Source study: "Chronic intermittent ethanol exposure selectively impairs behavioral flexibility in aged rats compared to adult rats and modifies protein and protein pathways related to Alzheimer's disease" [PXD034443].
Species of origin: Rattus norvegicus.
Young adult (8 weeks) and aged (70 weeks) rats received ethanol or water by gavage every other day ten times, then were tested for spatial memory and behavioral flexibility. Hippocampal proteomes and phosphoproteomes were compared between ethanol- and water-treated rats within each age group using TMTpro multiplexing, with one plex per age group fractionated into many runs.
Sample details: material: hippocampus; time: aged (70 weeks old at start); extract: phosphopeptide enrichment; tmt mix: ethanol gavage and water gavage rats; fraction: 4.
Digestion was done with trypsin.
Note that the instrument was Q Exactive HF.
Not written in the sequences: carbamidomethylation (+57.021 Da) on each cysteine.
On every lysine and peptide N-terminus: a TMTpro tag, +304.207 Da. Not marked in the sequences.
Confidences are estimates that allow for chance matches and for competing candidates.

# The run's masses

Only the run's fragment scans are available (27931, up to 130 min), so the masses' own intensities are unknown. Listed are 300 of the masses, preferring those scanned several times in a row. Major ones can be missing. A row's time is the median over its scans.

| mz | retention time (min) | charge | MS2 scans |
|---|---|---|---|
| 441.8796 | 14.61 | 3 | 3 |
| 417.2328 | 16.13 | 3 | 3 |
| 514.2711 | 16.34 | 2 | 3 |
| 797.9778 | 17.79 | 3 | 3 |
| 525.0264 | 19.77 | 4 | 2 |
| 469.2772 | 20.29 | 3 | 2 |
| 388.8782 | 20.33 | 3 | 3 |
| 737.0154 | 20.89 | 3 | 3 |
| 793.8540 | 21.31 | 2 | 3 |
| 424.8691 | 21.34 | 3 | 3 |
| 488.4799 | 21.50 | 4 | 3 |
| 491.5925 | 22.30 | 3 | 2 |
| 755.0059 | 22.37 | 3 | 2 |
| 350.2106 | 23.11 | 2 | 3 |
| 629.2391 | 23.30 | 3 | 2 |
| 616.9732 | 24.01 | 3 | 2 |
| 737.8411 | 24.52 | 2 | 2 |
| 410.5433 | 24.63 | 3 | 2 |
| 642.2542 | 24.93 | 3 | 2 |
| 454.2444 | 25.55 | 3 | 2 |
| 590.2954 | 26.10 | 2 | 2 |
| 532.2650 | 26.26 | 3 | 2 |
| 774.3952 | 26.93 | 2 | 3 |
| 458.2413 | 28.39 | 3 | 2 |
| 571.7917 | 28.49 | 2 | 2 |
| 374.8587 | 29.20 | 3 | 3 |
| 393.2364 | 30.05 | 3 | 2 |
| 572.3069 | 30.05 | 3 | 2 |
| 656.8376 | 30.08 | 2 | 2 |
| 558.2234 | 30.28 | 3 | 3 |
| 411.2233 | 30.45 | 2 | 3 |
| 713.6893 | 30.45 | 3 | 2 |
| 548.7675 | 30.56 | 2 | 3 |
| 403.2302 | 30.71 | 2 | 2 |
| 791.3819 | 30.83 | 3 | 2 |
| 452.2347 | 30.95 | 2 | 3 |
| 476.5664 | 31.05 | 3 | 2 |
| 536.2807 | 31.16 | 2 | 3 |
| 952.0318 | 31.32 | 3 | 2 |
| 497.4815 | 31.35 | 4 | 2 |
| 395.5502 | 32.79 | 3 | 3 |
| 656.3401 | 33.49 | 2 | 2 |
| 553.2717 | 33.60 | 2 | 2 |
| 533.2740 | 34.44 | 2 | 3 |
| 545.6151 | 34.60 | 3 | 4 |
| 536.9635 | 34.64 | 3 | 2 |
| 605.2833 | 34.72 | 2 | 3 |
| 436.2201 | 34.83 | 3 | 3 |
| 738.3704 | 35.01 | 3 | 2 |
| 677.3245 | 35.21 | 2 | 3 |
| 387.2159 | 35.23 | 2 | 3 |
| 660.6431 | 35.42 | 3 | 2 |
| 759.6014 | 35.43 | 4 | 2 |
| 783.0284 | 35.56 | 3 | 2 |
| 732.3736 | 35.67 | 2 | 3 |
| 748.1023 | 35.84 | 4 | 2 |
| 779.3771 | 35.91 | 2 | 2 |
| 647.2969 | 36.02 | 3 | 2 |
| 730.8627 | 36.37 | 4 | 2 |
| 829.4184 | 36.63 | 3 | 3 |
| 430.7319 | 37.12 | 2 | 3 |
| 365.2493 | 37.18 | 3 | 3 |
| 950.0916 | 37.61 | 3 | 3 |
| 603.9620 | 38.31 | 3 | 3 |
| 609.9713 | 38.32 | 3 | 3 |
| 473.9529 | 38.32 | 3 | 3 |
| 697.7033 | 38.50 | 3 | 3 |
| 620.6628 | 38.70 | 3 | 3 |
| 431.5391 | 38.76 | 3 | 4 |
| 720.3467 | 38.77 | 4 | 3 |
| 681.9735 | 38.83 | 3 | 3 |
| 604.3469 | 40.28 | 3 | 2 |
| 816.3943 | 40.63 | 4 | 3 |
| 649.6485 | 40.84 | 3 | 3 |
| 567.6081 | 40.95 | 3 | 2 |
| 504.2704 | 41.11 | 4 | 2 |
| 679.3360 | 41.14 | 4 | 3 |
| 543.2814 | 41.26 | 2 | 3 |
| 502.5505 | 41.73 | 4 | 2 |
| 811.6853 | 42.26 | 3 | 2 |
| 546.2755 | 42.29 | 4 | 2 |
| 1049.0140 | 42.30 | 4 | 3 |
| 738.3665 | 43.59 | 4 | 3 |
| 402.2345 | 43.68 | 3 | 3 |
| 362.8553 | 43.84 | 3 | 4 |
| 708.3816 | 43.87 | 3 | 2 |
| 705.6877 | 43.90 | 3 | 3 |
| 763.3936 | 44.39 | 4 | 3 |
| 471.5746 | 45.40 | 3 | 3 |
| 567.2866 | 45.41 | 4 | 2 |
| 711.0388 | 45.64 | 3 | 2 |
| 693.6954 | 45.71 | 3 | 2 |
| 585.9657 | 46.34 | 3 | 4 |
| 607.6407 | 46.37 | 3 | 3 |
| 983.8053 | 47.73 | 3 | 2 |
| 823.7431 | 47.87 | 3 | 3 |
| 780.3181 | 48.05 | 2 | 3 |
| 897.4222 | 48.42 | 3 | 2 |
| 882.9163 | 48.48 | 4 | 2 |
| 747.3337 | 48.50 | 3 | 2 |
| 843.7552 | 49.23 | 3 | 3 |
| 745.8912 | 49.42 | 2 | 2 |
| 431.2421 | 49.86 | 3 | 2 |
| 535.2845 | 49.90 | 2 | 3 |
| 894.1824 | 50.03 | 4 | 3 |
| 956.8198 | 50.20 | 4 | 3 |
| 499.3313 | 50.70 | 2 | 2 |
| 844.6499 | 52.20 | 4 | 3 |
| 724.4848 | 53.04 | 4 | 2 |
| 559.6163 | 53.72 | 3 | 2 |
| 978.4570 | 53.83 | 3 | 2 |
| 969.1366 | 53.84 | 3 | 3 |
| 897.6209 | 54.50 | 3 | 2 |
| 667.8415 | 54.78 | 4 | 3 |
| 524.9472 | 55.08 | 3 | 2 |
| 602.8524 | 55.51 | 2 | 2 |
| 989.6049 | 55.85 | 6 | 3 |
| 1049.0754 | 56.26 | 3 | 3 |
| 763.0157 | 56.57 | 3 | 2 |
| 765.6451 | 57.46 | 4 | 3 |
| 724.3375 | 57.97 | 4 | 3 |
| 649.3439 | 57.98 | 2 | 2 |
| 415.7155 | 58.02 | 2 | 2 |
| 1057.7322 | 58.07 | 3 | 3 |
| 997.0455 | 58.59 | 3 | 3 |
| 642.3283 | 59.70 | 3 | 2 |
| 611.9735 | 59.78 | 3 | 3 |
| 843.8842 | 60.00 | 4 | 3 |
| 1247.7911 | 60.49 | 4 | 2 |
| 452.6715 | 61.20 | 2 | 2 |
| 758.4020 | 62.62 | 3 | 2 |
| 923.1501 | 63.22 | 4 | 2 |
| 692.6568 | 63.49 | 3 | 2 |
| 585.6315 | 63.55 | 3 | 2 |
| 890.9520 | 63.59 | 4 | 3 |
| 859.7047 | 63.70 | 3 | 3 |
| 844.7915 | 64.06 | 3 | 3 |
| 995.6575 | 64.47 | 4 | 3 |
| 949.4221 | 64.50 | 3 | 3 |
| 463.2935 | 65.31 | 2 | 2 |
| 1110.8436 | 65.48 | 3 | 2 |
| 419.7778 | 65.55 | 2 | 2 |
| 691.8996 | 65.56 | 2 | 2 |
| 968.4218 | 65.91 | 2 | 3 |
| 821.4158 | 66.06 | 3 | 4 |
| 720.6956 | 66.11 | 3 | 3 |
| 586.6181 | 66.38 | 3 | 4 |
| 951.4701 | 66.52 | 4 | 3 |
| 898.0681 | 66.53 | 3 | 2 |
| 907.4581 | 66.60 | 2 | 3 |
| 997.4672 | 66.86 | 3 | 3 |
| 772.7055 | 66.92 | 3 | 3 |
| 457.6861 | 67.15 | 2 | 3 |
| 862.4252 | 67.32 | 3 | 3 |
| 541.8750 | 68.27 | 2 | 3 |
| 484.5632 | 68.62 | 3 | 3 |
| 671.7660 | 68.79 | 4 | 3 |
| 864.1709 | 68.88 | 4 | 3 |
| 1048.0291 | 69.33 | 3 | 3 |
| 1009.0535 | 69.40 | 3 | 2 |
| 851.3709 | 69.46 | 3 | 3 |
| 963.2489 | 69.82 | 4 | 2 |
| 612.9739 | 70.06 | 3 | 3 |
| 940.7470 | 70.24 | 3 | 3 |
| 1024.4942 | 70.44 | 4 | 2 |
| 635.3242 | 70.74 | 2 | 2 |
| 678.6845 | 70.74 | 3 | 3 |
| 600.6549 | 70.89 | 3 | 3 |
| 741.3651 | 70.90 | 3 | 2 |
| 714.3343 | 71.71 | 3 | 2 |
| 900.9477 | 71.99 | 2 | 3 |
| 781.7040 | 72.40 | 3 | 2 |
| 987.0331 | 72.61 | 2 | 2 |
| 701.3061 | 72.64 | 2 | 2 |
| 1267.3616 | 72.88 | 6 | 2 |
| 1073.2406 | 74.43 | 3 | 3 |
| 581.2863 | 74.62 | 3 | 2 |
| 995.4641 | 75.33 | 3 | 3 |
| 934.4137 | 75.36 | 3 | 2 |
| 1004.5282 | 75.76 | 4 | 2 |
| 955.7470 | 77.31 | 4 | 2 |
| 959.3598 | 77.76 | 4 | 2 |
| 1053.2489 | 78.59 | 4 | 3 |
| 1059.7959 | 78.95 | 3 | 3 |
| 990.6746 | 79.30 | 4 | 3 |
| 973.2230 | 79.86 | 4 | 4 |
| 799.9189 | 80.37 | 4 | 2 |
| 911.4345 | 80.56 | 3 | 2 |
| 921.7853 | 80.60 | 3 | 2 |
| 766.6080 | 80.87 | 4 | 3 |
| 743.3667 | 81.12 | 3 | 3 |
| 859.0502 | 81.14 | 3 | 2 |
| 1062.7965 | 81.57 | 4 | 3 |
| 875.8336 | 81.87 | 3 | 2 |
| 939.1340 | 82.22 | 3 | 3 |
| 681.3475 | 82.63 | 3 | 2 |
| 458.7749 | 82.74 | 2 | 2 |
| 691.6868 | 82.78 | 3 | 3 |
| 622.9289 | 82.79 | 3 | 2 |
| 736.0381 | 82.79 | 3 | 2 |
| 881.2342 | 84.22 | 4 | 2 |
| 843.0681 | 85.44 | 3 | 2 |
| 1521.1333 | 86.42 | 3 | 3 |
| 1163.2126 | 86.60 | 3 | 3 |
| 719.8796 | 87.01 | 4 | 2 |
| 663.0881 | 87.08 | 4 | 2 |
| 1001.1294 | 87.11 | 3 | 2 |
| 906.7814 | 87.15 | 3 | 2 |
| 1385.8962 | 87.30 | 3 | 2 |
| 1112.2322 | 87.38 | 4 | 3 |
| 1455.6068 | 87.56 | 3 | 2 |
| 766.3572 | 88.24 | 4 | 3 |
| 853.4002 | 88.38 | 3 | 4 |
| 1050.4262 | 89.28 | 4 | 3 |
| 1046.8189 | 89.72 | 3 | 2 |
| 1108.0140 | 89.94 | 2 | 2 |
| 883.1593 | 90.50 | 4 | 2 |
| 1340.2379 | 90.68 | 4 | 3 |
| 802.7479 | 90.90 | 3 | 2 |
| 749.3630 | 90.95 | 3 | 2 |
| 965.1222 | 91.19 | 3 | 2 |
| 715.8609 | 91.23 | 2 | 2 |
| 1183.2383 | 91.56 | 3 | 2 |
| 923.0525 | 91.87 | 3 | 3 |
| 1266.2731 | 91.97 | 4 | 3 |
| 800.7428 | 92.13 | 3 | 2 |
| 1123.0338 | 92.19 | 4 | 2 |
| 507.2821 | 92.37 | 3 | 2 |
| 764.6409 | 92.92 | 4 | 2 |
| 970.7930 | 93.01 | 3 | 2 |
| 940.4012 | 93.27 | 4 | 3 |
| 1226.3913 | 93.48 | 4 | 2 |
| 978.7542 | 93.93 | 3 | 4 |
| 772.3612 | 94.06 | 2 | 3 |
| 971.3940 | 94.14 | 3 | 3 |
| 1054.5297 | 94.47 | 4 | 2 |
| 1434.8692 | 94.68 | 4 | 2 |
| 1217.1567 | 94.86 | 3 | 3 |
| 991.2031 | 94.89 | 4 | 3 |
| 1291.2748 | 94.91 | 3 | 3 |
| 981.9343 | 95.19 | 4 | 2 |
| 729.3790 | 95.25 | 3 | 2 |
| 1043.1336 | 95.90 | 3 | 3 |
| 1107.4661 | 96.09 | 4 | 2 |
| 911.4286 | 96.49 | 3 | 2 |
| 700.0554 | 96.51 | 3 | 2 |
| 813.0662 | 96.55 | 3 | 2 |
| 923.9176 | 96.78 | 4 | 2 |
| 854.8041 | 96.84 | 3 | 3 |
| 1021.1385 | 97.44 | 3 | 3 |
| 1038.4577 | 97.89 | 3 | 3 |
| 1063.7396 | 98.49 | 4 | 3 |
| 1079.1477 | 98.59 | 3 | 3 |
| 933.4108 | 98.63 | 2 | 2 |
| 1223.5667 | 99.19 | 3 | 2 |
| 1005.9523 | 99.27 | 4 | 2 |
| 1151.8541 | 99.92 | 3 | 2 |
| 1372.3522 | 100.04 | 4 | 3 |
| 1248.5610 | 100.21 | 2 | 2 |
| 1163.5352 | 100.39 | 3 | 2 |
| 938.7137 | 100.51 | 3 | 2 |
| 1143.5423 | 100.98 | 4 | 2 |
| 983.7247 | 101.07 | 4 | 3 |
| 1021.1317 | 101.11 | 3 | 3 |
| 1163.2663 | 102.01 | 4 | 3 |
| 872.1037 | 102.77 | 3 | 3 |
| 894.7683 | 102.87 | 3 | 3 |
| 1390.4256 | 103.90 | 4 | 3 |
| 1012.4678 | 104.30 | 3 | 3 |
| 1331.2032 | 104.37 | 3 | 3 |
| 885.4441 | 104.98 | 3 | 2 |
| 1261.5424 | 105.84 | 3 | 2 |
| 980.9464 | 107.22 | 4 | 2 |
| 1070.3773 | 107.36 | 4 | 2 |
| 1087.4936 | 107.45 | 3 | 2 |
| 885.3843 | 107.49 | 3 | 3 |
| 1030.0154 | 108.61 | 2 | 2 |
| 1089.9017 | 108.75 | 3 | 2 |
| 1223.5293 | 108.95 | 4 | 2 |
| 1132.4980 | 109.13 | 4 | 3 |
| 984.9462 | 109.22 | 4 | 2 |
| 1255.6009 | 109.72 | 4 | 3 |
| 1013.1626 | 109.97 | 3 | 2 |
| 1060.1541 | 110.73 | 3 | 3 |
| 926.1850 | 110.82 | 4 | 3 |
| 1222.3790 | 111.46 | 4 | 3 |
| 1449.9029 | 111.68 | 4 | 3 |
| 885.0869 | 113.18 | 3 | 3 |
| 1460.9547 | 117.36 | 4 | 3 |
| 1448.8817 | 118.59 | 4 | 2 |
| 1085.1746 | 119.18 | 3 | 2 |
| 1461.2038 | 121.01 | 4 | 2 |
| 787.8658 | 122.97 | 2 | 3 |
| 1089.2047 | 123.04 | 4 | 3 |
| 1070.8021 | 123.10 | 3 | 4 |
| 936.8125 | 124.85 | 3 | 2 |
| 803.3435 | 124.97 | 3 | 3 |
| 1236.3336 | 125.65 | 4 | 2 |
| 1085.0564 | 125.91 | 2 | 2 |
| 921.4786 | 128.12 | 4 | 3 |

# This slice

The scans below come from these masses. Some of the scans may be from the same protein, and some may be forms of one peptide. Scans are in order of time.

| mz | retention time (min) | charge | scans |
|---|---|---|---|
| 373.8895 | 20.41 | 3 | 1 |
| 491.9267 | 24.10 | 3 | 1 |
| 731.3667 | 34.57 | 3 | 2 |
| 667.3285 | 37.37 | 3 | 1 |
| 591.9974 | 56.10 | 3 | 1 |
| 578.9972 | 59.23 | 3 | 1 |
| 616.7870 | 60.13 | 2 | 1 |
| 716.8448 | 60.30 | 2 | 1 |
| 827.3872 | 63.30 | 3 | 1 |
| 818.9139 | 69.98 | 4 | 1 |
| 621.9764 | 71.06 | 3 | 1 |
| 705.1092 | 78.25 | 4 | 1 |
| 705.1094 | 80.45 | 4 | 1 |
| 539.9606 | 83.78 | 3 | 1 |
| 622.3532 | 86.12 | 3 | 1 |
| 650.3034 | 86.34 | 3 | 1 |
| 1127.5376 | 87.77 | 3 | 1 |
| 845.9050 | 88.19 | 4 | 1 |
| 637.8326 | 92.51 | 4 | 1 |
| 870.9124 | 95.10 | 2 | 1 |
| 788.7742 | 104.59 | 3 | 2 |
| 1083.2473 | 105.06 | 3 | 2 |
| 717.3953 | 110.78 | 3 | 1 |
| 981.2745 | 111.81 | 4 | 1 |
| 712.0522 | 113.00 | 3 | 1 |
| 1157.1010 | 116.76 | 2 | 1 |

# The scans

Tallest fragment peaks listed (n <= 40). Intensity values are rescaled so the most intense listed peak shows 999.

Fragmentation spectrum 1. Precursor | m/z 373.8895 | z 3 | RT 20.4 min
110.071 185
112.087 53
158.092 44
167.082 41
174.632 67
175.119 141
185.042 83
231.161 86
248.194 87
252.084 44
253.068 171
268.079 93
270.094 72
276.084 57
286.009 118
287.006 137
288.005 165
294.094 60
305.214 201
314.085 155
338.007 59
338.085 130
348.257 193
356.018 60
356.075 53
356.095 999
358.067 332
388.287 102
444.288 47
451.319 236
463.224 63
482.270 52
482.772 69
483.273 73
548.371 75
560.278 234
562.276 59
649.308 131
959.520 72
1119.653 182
Candidate: RVPGSSGR (strong)
Peak labels: 112.087 = R-NH3 immonium | 158.092 = y1-NH3 | 175.119 = y1 | 231.161 = b1 2+ | 305.214 = intact tag | 463.224 = y5 | 560.278 = y6 | 1119.653 = p

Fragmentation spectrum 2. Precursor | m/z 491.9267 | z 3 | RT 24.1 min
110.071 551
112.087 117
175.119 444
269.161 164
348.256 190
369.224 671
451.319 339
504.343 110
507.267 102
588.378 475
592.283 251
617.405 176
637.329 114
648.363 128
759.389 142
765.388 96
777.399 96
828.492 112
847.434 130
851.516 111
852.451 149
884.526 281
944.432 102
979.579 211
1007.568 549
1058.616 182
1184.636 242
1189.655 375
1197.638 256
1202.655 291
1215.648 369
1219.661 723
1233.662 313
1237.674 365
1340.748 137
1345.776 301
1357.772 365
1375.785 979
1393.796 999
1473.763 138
Candidate: VGRPHSS[+79.9663]PPR (moderate); else VGRPHS[+79.9663]SPPR (very weak)
The site of the modification is ambiguous.
Peak labels for the leading candidate: 110.071 = H immonium | 112.087 = R-NH3 immonium | 175.119 = y1 | 369.224 = y3 | 617.405 = b3 | 759.389 = y7-H3PO4 | 851.516 = b5 | 1007.568 = b7-H3PO4 | 1473.763 = p

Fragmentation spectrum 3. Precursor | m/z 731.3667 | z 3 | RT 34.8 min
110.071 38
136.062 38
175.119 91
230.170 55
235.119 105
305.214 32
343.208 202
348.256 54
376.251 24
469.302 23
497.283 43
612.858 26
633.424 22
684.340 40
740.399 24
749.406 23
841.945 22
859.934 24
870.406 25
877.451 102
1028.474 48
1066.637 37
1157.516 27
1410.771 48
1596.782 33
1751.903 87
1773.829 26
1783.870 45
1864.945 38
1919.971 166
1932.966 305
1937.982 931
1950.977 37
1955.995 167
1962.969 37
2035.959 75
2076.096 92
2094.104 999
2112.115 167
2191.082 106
Candidate: AKEEGTGESAGGS[+79.9663]PAR (strong)
Peak labels: 175.119 = y1 | 305.214 = intact tag | 343.208 = y3 | 348.256 = a1 | 376.251 = b1 | 469.302 = b3 2+ | 612.858 = b6 2+ | 684.340 = y8-H3PO4 | 740.399 = b9-H2O 2+ | 749.406 = b9 2+ | 841.945 = b12 2+ | 859.934 = y15-H3PO4 2+ | 870.406 = y10-H3PO4 | 1028.474 = y12-H3PO4 | 1066.637 = b4 | 1157.516 = y13-H3PO4 | 1410.771 = b8 | 1751.903 = b13-H3PO4

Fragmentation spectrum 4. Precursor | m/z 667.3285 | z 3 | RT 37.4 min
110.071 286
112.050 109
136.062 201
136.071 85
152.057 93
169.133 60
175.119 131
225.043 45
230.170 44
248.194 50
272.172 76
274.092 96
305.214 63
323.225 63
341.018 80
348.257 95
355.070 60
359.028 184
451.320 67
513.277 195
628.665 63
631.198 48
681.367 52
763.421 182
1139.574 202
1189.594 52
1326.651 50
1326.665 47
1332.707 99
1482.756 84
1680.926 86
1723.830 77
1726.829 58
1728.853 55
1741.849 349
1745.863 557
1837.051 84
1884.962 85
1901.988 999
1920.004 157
Candidate: DRHS[+79.9663]ELDLHPSGPR (very strong)
Peak labels: 110.071 = H immonium | 175.119 = y1 | 272.172 = y2 | 305.214 = intact tag | 513.277 = y5 | 763.421 = y7 | 1139.574 = b7-H3PO4 | 1189.594 = y11-H3PO4 | 1326.651 = y12-H3PO4 | 1482.756 = y13-H3PO4

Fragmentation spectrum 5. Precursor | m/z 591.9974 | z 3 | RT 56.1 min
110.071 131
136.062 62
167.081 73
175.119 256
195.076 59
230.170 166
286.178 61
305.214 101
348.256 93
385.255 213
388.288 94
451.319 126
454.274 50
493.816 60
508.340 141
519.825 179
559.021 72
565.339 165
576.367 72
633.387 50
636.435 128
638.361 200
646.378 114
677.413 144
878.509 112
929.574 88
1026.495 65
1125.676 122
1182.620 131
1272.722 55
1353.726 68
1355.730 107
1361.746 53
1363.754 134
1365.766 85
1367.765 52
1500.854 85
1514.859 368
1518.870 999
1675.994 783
Candidate: VKSDSPS[+79.9663]PLR (very strong)
Peak labels: 175.119 = y1 | 305.214 = intact tag | 385.255 = y3 | 454.274 = y4-H3PO4 | 519.825 = b4 2+ | 638.361 = y6-H3PO4 | 646.378 = b7-H3PO4 2+ | 1125.676 = b5 | 1272.722 = y9-H3PO4

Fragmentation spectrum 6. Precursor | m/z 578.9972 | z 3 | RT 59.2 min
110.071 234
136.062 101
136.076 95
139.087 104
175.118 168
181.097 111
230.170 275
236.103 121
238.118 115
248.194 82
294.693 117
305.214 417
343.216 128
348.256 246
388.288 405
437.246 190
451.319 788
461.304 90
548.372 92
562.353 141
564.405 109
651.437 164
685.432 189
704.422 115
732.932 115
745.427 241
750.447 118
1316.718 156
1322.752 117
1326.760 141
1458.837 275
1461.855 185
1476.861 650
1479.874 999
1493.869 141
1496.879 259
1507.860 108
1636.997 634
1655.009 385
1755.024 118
Candidate: TRNS[+79.9663]QLSLK (strong); else T[+79.9663]RNSQLSLK (very weak)
The site of the modification is ambiguous.
Peak labels for the leading candidate: 305.214 = intact tag | 437.246 = b5-H3PO4 2+ | 451.319 = y1 | 562.353 = b2 | 564.405 = y2 | 651.437 = y3 | 745.427 = b4-H3PO4

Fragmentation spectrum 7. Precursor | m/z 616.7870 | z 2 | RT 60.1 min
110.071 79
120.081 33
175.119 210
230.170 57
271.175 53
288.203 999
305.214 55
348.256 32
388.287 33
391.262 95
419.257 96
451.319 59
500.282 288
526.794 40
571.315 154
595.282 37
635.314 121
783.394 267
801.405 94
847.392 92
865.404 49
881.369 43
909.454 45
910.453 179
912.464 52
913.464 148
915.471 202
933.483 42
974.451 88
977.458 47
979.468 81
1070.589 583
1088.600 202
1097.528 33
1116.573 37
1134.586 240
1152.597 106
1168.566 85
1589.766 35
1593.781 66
Candidate: NM[+15.9949]S[+79.9663]PDLR (very strong)
Peak labels: 175.119 = y1 | 271.175 = y2-NH3 | 288.203 = y2 | 305.214 = intact tag | 391.262 = a1 | 419.257 = b1 | 500.282 = y4 | 635.314 = b3-H3PO4 | 847.392 = b5-H3PO4 | 881.369 = b5-CH4SO

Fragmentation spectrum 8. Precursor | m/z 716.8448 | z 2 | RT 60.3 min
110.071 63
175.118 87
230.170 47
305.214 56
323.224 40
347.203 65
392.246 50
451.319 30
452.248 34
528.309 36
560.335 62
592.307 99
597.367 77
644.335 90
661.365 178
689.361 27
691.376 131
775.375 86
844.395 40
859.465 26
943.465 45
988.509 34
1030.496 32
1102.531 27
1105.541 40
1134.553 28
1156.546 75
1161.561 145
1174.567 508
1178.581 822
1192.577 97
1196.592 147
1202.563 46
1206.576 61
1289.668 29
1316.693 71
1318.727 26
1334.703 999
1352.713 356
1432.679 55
Candidate: SVS[+79.9663]MPAETAR (strong)
Peak labels: 175.118 = y1 | 305.214 = intact tag | 347.203 = y3 | 392.246 = b1 | 560.335 = b3-H3PO4 | 644.335 = y6 | 691.376 = b4-H3PO4 | 775.375 = y7 | 844.395 = y8-H3PO4 | 859.465 = b6-H3PO4 | 943.465 = y9-H3PO4 | 988.509 = b7-H3PO4 | 1432.679 = p

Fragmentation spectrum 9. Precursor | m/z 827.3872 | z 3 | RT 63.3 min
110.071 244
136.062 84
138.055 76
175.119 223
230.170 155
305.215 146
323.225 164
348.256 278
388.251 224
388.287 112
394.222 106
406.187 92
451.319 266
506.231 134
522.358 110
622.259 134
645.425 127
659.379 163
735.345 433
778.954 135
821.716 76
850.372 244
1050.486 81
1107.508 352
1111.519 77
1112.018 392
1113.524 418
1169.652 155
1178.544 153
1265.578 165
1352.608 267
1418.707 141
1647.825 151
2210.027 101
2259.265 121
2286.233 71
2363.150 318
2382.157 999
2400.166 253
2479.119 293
Candidate: RES[+79.9663]QGSVSSAGSLDLSEACR (strong); else RESQGS[+79.9663]VSSAGSLDLSEACR (very weak)
The site of the modification is ambiguous.
Peak labels for the leading candidate: 175.119 = y1 | 305.215 = intact tag | 394.222 = b4-H3PO4 2+ | 406.187 = y3 | 506.231 = b6-H2O 2+ | 622.259 = y5 | 659.379 = b3-H3PO4 | 735.345 = y6 | 821.716 = p-NH3 3+ | 850.372 = y7 | 1050.486 = y9 | 1107.508 = y10 | 1111.519 = b7-NH3 | 1178.544 = y11 | 1265.578 = y12 | 1352.608 = y13 | 1647.825 = b14-H3PO4

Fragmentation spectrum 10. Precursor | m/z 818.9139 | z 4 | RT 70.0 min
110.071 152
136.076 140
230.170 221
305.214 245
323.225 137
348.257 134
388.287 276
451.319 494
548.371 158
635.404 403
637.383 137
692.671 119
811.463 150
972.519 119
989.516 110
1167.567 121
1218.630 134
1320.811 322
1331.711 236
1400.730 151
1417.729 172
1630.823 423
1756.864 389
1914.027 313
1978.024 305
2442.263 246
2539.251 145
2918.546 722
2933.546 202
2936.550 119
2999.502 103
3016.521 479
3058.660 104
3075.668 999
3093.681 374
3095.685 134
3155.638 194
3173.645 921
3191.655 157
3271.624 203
Candidate: SPDRTEEVLSPDGS[+79.9663]PSKS[+79.9663]PSK (weak); else SPDRTEEVLS[+79.9663]PDGSPSKS[+79.9663]PSK (very weak); else SPDRTEEVLSPDGS[+79.9663]PS[+79.9663]KSPSK (very weak)
The site of the modification is ambiguous.
Peak labels for the leading candidate: 305.214 = intact tag | 451.319 = y1 | 635.404 = y3 | 1218.630 = b8 | 1320.811 = y7-H3PO4 | 1331.711 = b9 | 1400.730 = b10-H2O | 1630.823 = b12 | 1756.864 = b14-H3PO4

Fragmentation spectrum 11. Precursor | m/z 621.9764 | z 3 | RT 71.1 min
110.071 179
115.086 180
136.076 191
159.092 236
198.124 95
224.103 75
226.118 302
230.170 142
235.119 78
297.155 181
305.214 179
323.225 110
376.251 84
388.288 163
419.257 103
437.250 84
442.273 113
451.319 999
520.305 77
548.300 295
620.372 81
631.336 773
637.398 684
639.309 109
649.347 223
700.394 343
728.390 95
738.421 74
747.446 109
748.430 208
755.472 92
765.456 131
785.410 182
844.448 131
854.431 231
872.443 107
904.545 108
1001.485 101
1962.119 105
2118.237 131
Candidate: GGET[+79.9663]PGSEQWK (weak); else GGETPGS[+79.9663]EQWK (weak)
The site of the modification is ambiguous.
Peak labels for the leading candidate: 159.092 = W immonium | 305.214 = intact tag | 419.257 = b2 | 451.319 = y1 | 520.305 = a3 | 548.300 = b3 | 620.372 = y2-NH3 | 631.336 = b4-H3PO4 | 637.398 = y2 | 728.390 = b5-H3PO4 | 747.446 = y3-H2O | 748.430 = y3-NH3 | 765.456 = y3 | 785.410 = b6-H3PO4 | 872.443 = b7-H3PO4 | 1001.485 = b8-H3PO4

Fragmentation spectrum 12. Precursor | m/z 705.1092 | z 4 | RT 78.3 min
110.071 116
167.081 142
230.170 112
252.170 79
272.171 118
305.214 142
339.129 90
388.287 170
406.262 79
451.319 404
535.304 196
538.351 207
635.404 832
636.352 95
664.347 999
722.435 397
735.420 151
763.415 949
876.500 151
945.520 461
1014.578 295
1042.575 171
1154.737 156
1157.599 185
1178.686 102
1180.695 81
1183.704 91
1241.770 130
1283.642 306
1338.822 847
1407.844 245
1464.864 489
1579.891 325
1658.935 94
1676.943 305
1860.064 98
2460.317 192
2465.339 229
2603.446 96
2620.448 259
Candidate: TEEVLS[+79.9663]PDGS[+79.9663]PSKSPSK (very strong)
Peak labels: 305.214 = intact tag | 406.262 = b1 | 451.319 = y1 | 535.304 = b2 | 538.351 = y2 | 635.404 = y3 | 636.352 = a3 | 664.347 = b3 | 722.435 = y4 | 735.420 = a4 | 763.415 = b4 | 876.500 = b5 | 945.520 = b6-H3PO4 | 1042.575 = b7-H3PO4 | 1154.737 = y5 | 1157.599 = b8-H3PO4 | 1241.770 = y6 | 1338.822 = y7 | 1407.844 = y8-H3PO4 | 1464.864 = y9-H3PO4 | 1579.891 = y10-H3PO4 | 1676.943 = y11-H3PO4

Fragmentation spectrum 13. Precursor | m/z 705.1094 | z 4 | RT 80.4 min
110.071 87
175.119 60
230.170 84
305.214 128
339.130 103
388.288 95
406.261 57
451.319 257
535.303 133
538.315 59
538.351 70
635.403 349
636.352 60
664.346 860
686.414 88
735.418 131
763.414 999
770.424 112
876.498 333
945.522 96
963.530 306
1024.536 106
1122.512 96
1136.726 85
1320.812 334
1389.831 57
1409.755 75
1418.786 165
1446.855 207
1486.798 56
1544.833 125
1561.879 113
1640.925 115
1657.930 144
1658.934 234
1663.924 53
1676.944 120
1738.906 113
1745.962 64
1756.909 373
Same precursor as scan 12, but 2 min later. A modification may sit on another residue here, which would move the fragments between the two sites. Recurring here: scan 12's b1, b2, b3, b4, b5, y1, y2 and y3.
Candidate: TEEVLSPDGS[+79.9663]PSKS[+79.9663]PSK (strong)
Peak labels: 305.214 = intact tag | 406.261 = b1 | 451.319 = y1 | 535.303 = b2 | 538.351 = y2 | 635.403 = y3 | 636.352 = a3 | 664.346 = b3 | 735.418 = a4 | 763.414 = b4 | 876.498 = b5 | 945.522 = b6-H2O | 963.530 = b6 | 1136.726 = y5-H3PO4 | 1320.812 = y7-H3PO4 | 1418.786 = y7 | 1544.833 = y9-H3PO4 | 1756.909 = y11-H3PO4

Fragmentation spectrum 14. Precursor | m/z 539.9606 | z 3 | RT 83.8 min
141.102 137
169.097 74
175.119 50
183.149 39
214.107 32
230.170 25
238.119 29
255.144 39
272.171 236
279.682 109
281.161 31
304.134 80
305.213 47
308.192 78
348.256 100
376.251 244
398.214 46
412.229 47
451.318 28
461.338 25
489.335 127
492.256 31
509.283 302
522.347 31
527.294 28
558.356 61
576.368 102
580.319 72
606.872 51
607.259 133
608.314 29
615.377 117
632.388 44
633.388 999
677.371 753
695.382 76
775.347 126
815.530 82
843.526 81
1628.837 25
Candidate: AISGPLPAPAS[+79.9663]PR (very strong)
Peak labels: 141.102 = internal-PA-CO | 169.097 = internal-PA | 175.119 = y1 | 255.144 = y2-NH3 | 272.171 = y2 | 304.134 = y5 2+ | 305.213 = intact tag | 348.256 = a1 | 376.251 = b1 | 412.229 = y4-H3PO4 | 461.338 = a2 | 489.335 = b2 | 509.283 = y5-H3PO4 | 558.356 = b3-H2O | 576.368 = b3 | 580.319 = y6-H3PO4 | 607.259 = y5 | 615.377 = b4-H2O | 633.388 = b4 | 677.371 = y7-H3PO4 | 775.347 = y7 | 815.530 = a6 | 843.526 = b6

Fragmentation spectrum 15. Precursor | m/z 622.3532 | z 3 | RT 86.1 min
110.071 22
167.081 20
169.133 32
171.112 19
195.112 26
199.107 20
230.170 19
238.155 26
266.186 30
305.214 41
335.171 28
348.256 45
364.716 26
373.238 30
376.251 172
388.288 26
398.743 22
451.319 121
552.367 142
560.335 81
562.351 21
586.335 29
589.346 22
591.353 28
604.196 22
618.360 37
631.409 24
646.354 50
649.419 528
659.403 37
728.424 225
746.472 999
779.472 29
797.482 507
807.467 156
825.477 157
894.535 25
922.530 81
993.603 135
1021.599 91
Candidate: APSVS[+79.9663]PPVPPTK (very strong)
Peak labels: 171.112 = internal-PT-CO | 195.112 = internal-PP | 199.107 = internal-PT | 305.214 = intact tag | 348.256 = a1 | 376.251 = b1 | 451.319 = y1 | 552.367 = y2 | 560.335 = b3 | 631.409 = y3-H2O | 649.419 = y3 | 659.403 = b4 | 728.424 = b5-H3PO4 | 746.472 = y4 | 825.477 = b6-H3PO4 | 922.530 = b7-H3PO4 | 1021.599 = b8-H3PO4

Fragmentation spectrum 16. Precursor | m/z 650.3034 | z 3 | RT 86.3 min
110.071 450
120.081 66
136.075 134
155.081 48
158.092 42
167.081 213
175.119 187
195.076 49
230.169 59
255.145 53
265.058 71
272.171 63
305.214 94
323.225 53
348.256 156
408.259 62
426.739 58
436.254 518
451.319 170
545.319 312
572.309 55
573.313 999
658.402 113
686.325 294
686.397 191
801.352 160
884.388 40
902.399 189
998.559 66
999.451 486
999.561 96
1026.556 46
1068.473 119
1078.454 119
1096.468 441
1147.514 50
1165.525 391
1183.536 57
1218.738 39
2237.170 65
Candidate: MHLPS[+79.9663]PTDSNFYR (very strong)
Peak labels: 110.071 = H immonium | 120.081 = F immonium | 136.075 = Y immonium | 158.092 = y1-NH3 | 175.119 = y1 | 265.058 = internal-PS[+79.9663] | 305.214 = intact tag | 408.259 = a1 | 426.739 = b5-H3PO4 2+ | 436.254 = b1 | 545.319 = a2 | 573.313 = b2 | 658.402 = a3 | 686.325 = y5 | 686.397 = b3 | 801.352 = y6 | 884.388 = y7-H2O | 902.399 = y7 | 999.451 = y8 | 1068.473 = y9-H3PO4 | 1165.525 = y10-H3PO4

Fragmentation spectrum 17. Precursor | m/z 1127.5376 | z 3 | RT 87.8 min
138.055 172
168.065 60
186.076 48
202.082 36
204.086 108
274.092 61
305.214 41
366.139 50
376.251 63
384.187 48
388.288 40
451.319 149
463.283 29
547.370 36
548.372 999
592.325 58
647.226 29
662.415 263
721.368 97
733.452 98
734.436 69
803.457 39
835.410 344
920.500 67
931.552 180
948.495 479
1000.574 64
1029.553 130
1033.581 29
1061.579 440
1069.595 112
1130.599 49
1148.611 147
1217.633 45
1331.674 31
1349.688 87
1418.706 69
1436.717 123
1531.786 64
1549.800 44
Candidate: ASEENLLSSNSISNSDQDSS[+79.9663]PTANPK (strong)
Peak labels: 202.082 = internal-SN | 305.214 = intact tag | 376.251 = b1 | 384.187 = internal-PTAN | 451.319 = y1 | 463.283 = b2 | 548.372 = y2 | 592.325 = b3 | 662.415 = y3 | 721.368 = b4 | 733.452 = y4 | 835.410 = b5 | 920.500 = a6 | 931.552 = y6 | 948.495 = b6 | 1000.574 = y7-H3PO4 | 1033.581 = a7 | 1061.579 = b7 | 1130.599 = b8-H2O | 1148.611 = b8 | 1217.633 = b9-H2O | 1331.674 = b10-H2O | 1349.688 = b10 | 1418.706 = b11-H2O | 1436.717 = b11 | 1531.786 = b12-H2O | 1549.800 = b12

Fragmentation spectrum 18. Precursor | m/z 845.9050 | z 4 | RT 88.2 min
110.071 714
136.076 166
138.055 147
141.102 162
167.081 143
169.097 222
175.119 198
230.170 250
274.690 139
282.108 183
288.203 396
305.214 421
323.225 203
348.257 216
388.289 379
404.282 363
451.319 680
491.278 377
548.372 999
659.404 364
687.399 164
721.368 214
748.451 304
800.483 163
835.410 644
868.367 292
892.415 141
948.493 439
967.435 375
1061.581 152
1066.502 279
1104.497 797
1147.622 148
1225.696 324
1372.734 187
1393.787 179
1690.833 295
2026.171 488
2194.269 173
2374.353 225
Candidate: ASEENLLSSNSISNSDQDSS[+79.9663]PTANPK (very weak); else ASEENLLSS[+79.9663]NSISNSDQDSSPTANPK (very weak); else ASEENLLS[+79.9663]SNSISNSDQDSSPTANPK (very weak); else ASEENLLSSNS[+79.9663]ISNSDQDSSPTANPK (very weak)
The site of the modification is ambiguous.
Peak labels for the leading candidate: 274.690 = y2 2+ | 305.214 = intact tag | 348.257 = a1 | 451.319 = y1 | 548.372 = y2 | 721.368 = b4 | 835.410 = b5 | 948.493 = b6 | 1061.581 = b7

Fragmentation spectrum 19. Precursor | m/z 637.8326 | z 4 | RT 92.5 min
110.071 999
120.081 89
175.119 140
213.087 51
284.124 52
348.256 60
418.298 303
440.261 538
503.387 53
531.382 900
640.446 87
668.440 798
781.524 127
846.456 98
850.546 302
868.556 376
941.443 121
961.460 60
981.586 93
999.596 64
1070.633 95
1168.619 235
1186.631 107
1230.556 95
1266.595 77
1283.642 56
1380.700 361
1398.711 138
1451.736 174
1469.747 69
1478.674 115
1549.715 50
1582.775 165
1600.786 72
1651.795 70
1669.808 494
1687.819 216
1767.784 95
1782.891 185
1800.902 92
Candidate: LIHLSMAPDASFPTRS[+79.9663]PPAR (strong); else LIHLSMAPDASFPT[+79.9663]RSPPAR (very weak)
The site of the modification is ambiguous.
Peak labels for the leading candidate: 110.071 = H immonium | 120.081 = F immonium | 175.119 = y1 | 213.087 = internal-PD | 284.124 = internal-APD | 418.298 = b1 | 440.261 = y4 | 503.387 = a2 | 531.382 = b2 | 640.446 = a3 | 668.440 = b3 | 781.524 = b4 | 850.546 = b5-H2O | 868.556 = b5 | 961.460 = y8 | 981.586 = b6-H2O | 999.596 = b6 | 1070.633 = b7 | 1168.619 = y11-H3PO4 | 1266.595 = y11 | 1283.642 = y12-H3PO4 | 1380.700 = y13-H3PO4 | 1451.736 = y14-H3PO4 | 1478.674 = y13 | 1549.715 = y14 | 1582.775 = y15-H3PO4 | 1669.808 = y16-H3PO4 | 1767.784 = y16 | 1782.891 = y17-H3PO4

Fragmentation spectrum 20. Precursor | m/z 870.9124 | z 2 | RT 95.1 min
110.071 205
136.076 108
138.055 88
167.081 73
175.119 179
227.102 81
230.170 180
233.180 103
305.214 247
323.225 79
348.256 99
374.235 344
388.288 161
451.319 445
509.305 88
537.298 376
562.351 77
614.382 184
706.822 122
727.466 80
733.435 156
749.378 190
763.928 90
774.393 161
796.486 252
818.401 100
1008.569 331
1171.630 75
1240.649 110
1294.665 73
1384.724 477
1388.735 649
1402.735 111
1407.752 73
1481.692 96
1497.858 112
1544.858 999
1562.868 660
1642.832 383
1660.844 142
Candidate: S[+79.9663]YPDS[+79.9663]LYK (strong)
Peak labels: 136.076 = Y immonium | 305.214 = intact tag | 451.319 = y1 | 537.298 = b2-H3PO4 | 614.382 = y2 | 727.466 = y3 | 749.378 = b4-H3PO4 | 796.486 = y4-H3PO4 | 1008.569 = y6-H3PO4 | 1171.630 = y7-H3PO4

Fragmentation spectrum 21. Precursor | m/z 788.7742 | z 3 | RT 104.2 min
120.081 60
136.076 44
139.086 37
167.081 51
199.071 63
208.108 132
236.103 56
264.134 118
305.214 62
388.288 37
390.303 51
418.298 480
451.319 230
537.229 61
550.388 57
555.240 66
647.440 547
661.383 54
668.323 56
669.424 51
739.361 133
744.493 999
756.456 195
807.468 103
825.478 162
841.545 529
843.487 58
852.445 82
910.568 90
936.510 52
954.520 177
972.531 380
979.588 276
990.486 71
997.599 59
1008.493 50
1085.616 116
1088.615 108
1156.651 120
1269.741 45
Candidate: LPPGSSELALSS[+79.9663]PPPVK (strong); else LPPGSSELALS[+79.9663]SPPPVK (very weak)
The site of the modification is ambiguous.
Peak labels for the leading candidate: 305.214 = intact tag | 390.303 = a1 | 418.298 = b1 | 451.319 = y1 | 550.388 = y2 | 555.240 = internal-PPGSSE | 647.440 = y3 | 669.424 = b4 | 744.493 = y4 | 756.456 = b5 | 825.478 = b6-H2O | 841.545 = y5 | 843.487 = b6 | 910.568 = y6-H3PO4 | 954.520 = b7-H2O | 972.531 = b7 | 997.599 = y7-H3PO4 | 1085.616 = b8 | 1156.651 = b9 | 1269.741 = b10

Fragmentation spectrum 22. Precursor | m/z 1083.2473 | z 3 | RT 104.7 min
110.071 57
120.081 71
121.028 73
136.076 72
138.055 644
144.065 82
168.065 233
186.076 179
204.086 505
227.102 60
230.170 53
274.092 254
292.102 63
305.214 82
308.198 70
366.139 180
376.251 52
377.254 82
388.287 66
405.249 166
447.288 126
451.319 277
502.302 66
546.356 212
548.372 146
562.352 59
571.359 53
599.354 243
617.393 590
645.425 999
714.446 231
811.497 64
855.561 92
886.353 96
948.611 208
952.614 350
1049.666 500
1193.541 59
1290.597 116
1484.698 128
Candidate: AAVAPPPPPLPGSSNSGSET[+79.9663]PPPLPPK (very weak); else AAVAPPPPPLPGS[+79.9663]SNSGSETPPPLPPK (very weak); else AAVAPPPPPLPGSS[+79.9663]NSGSETPPPLPPK (very weak); else AAVAPPPPPLPGSSNSGS[+79.9663]ETPPPLPPK (very weak)
The site of the modification is ambiguous.
Peak labels for the leading candidate: 305.214 = intact tag | 308.198 = internal-PPL | 376.251 = b1 | 405.249 = internal-PPPL | 447.288 = b2 | 451.319 = y1 | 502.302 = internal-PPPPL | 546.356 = b3 | 548.372 = y2 | 599.354 = internal-PPPPPL | 617.393 = b4 | 645.425 = y3 | 714.446 = b5 | 811.497 = b6 | 855.561 = y5 | 952.614 = y6 | 1049.666 = y7

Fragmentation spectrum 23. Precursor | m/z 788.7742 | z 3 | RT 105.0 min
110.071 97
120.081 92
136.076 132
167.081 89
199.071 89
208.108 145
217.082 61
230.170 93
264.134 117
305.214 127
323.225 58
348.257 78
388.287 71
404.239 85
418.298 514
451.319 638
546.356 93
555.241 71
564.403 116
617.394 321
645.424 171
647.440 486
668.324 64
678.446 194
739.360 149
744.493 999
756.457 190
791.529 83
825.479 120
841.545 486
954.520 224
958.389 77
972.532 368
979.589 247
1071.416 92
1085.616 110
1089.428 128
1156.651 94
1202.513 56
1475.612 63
Same precursor as scan 21. Shared peaks include that scan's b5, b7, b8, b9, y1, y3, y4 and y5.
Candidate: LPPGSSELALSS[+79.9663]PPPVK (moderate); else LPPGSSELALS[+79.9663]SPPPVK (very weak)
The site of the modification is ambiguous.
Peak labels for the leading candidate: 199.071 = internal-SE-H2O | 217.082 = internal-SE | 305.214 = intact tag | 418.298 = b1 | 451.319 = y1 | 555.241 = internal-PPGSSE | 647.440 = y3 | 744.493 = y4 | 756.457 = b5 | 825.479 = b6-H2O | 841.545 = y5 | 954.520 = b7-H2O | 972.532 = b7 | 1085.616 = b8 | 1156.651 = b9

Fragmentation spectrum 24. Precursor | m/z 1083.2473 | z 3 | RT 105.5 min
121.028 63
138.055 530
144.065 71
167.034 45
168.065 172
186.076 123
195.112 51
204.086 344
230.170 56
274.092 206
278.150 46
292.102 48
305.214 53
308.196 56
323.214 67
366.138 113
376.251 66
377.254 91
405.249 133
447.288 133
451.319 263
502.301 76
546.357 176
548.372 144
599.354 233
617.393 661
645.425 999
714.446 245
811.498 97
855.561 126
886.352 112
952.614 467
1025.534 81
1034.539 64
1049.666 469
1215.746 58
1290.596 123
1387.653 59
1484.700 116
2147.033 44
Candidate: AAVAPPPPPLPGSSNSGSET[+79.9663]PPPLPPK (very weak); else AAVAPPPPPLPGS[+79.9663]SNSGSETPPPLPPK (very weak); else AAVAPPPPPLPGSS[+79.9663]NSGSETPPPLPPK (very weak); else AAVAPPPPPLPGSSNSGS[+79.9663]ETPPPLPPK (very weak)
The site of the modification is ambiguous.
Peak labels for the leading candidate: 195.112 = internal-PP | 305.214 = intact tag | 308.196 = internal-PPL | 323.214 = y3 2+ | 376.251 = b1 | 405.249 = internal-PPPL | 447.288 = b2 | 451.319 = y1 | 502.301 = internal-PPPPL | 546.357 = b3 | 548.372 = y2 | 599.354 = internal-PPPPPL | 617.393 = b4 | 645.425 = y3 | 714.446 = b5 | 811.498 = b6 | 855.561 = y5 | 952.614 = y6 | 1049.666 = y7 | 1215.746 = b10

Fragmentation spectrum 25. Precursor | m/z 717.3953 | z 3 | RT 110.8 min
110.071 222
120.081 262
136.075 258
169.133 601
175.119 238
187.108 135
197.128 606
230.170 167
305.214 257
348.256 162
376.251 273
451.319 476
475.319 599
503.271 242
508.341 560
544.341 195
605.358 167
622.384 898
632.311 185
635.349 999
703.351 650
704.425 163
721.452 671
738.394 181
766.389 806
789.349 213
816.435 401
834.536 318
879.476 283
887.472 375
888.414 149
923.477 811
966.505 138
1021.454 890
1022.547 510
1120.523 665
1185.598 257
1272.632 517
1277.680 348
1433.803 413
Candidate: SFT[+79.9663]SVDVPVIVNGK (weak); else S[+79.9663]FTSVDVPVIVNGK (very weak); else SFTS[+79.9663]VDVPVIVNGK (very weak)
The site of the modification is ambiguous.
Peak labels for the leading candidate: 120.081 = F immonium | 169.133 = internal-VP-CO | 187.108 = internal-SV | 197.128 = internal-VP | 305.214 = intact tag | 451.319 = y1 | 508.341 = y2 | 605.358 = y3-NH3 | 622.384 = y3 | 704.425 = y4-NH3 | 721.452 = y4 | 789.349 = b4-H2O | 834.536 = y5 | 888.414 = b5-H2O | 923.477 = b6-H3PO4 | 1021.454 = b6 | 1022.547 = b7-H3PO4 | 1120.523 = b7

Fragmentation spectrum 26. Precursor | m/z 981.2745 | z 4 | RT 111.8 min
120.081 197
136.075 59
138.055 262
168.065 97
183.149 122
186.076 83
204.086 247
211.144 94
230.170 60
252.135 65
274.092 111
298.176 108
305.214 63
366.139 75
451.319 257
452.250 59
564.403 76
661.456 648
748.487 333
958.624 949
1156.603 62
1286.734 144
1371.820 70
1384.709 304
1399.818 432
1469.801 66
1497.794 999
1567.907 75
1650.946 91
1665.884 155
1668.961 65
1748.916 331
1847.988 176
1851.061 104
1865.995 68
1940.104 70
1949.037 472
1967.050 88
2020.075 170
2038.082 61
Candidate: HKS[+79.9663]DVEIPATVTAFSFEDDSVPLSPLK (very strong)
Peak labels: 120.081 = F immonium | 183.149 = internal-IP-CO | 211.144 = internal-IP | 298.176 = internal-PLS | 305.214 = intact tag | 451.319 = y1 | 564.403 = y2 | 661.456 = y3 | 748.487 = y4 | 958.624 = y6 | 1156.603 = b4 | 1286.734 = b6-H3PO4 | 1384.709 = b6 | 1399.818 = b7-H3PO4 | 1469.801 = a7 | 1497.794 = b7 | 1567.907 = b9-H3PO4 | 1665.884 = b9 | 1668.961 = b10-H3PO4 | 1748.916 = b10-H2O | 1847.988 = b11-H2O | 1865.995 = b11 | 1940.104 = b13-H3PO4 | 1949.037 = b12-H2O | 1967.050 = b12 | 2020.075 = b13-H2O | 2038.082 = b13

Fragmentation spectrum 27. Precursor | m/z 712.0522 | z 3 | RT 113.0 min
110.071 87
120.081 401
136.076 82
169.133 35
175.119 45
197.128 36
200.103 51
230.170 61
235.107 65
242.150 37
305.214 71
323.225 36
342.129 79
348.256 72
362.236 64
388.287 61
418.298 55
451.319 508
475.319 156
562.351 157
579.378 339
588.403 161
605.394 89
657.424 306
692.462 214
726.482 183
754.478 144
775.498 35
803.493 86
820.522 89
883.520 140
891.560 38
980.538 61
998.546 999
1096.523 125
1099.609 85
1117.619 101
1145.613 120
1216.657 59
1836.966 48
Candidate: GLIS[+79.9663]PEDFAQLQK (very strong)
Peak labels: 120.081 = F immonium | 200.103 = internal-AQ | 242.150 = internal-QL | 305.214 = intact tag | 342.129 = internal-PED | 362.236 = b1 | 451.319 = y1 | 475.319 = b2 | 562.351 = y2-NH3 | 579.378 = y2 | 588.403 = b3 | 657.424 = b4-H3PO4 | 692.462 = y3 | 754.478 = b5-H3PO4 | 803.493 = y4-NH3 | 820.522 = y4 | 883.520 = b6-H3PO4 | 891.560 = y5 | 998.546 = b7-H3PO4 | 1096.523 = b7 | 1145.613 = b8-H3PO4 | 1216.657 = b9-H3PO4

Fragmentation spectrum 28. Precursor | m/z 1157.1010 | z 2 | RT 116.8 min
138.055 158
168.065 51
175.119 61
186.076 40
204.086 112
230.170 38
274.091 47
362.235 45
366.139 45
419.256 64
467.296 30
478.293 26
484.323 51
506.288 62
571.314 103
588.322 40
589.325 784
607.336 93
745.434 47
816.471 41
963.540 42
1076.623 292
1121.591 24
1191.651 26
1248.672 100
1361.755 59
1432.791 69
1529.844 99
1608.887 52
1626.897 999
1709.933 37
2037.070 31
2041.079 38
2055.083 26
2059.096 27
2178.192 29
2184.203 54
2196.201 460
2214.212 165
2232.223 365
Candidate: GGST[+79.9663]PPALGDLFAGGFPVLR (very strong)
Peak labels: 175.119 = y1 | 362.235 = b1 | 419.256 = b2 | 467.296 = y4-NH3 | 478.293 = a3 | 484.323 = y4 | 506.288 = b3 | 589.325 = b4-H3PO4 | 745.434 = y7 | 816.471 = y8 | 963.540 = y9 | 1076.623 = y10 | 1191.651 = y11 | 1248.672 = y12 | 1361.755 = y13 | 1432.791 = y14 | 1529.844 = y15 | 1608.887 = y16-H2O | 1626.897 = y16 | 1709.933 = y17-H3PO4

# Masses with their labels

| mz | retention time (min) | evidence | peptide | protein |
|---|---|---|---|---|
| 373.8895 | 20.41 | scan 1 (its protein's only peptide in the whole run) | RVPGSSGR | Oxsr1 (rests on one peptide) |
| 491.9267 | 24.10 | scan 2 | VGRPHSS[+79.9663]PPR (site uncertain) | Tcp11l1 |
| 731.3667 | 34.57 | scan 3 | AKEEGTGESAGGS[+79.9663]PAR | Snph |
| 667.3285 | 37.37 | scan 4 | DRHS[+79.9663]ELDLHPSGPR | Snph |
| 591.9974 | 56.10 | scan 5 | VKSDSPS[+79.9663]PLR | Tcp11l1 |
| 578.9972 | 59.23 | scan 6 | TRNS[+79.9663]QLSLK (site uncertain) | Wipf3 |
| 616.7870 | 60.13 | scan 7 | NM[+15.9949]S[+79.9663]PDLR | Add3 |
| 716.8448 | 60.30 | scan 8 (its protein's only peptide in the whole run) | SVS[+79.9663]MPAETAR | Rhbdf1 (rests on one peptide) |
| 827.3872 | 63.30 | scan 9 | RES[+79.9663]QGSVSSAGSLDLSEACR (site uncertain) | Rgs12 |
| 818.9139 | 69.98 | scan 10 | SPDRTEEVLSPDGS[+79.9663]PSKS[+79.9663]PSK (site uncertain) | Add3 |
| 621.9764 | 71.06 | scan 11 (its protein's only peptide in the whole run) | GGET[+79.9663]PGSEQWK (site uncertain) | Spag9 (rests on one peptide) |
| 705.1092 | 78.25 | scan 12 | TEEVLS[+79.9663]PDGS[+79.9663]PSKSPSK | Add3 |
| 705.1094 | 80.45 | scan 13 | TEEVLSPDGS[+79.9663]PSKS[+79.9663]PSK | Add3 |
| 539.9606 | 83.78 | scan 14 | AISGPLPAPAS[+79.9663]PR | Wipf3 |
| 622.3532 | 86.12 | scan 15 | APSVS[+79.9663]PPVPPTK | Wipf3 |
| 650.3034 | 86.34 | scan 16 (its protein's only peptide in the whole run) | MHLPS[+79.9663]PTDSNFYR | Egfr (rests on one peptide) |
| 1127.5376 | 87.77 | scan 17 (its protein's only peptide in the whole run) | ASEENLLSSNSISNSDQDSS[+79.9663]PTANPK | Eif4enif1 (rests on one peptide) |
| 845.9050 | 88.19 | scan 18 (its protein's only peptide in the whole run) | ASEENLLSSNSISNSDQDSS[+79.9663]PTANPK (only a guess) | Eif4enif1, if the peptide is right (rests on one peptide) |
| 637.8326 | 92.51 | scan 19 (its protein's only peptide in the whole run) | LIHLSMAPDASFPTRS[+79.9663]PPAR (site uncertain) | Adgrb1 (rests on one peptide) |
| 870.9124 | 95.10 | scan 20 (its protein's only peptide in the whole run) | S[+79.9663]YPDS[+79.9663]LYK | Ocln (rests on one peptide) |
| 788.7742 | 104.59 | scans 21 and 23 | LPPGSSELALSS[+79.9663]PPPVK (site uncertain) | Rgs12 |
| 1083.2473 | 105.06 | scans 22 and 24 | AAVAPPPPPLPGSSNSGSET[+79.9663]PPPLPPK (only a guess) | Wipf3, if the peptide is right |
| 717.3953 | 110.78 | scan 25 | SFT[+79.9663]SVDVPVIVNGK (site uncertain) | Add3 |
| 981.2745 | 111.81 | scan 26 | HKS[+79.9663]DVEIPATVTAFSFEDDSVPLSPLK | Add3 |
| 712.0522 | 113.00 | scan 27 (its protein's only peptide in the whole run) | GLIS[+79.9663]PEDFAQLQK | Dgka (rests on one peptide) |
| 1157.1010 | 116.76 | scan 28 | GGST[+79.9663]PPALGDLFAGGFPVLR | Wipf3 |

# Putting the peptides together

- Scans 2 and 5: 2 peptides of T-complex 11 like 1 (Tcp11l1, A0A8I5ZPS2). These scans cover residues 40-59 of its 548 residues.
- Scans 3 and 4: 2 peptides of Syntaphilin (Snph, B5DF41). These scans cover residues 192-207 and 344-357 of its 504 residues.
- Scans 6, 14, 15 and 28: 4 peptides of WAS/WASL-interacting protein family member 3 (Wipf3, Q9Z0G8). These scans cover residues 92-111, 140-152, 204-215 and 474-482 of its 485 residues. Scans 22 and 24 may belong here too.
- Scans 7, 10, 12, 13, 25 and 26: 5 peptides of Gamma-adducin (Add3, Q62847). These scans cover residues 40-46, 400-426, 618-631 and 663-683 of its 705 residues.
- Scans 9, 21 and 23: 2 peptides of Regulator of G-protein signaling 12 (Rgs12, O08774). These scans cover residues 932-951 and 1222-1238 of its 1387 residues.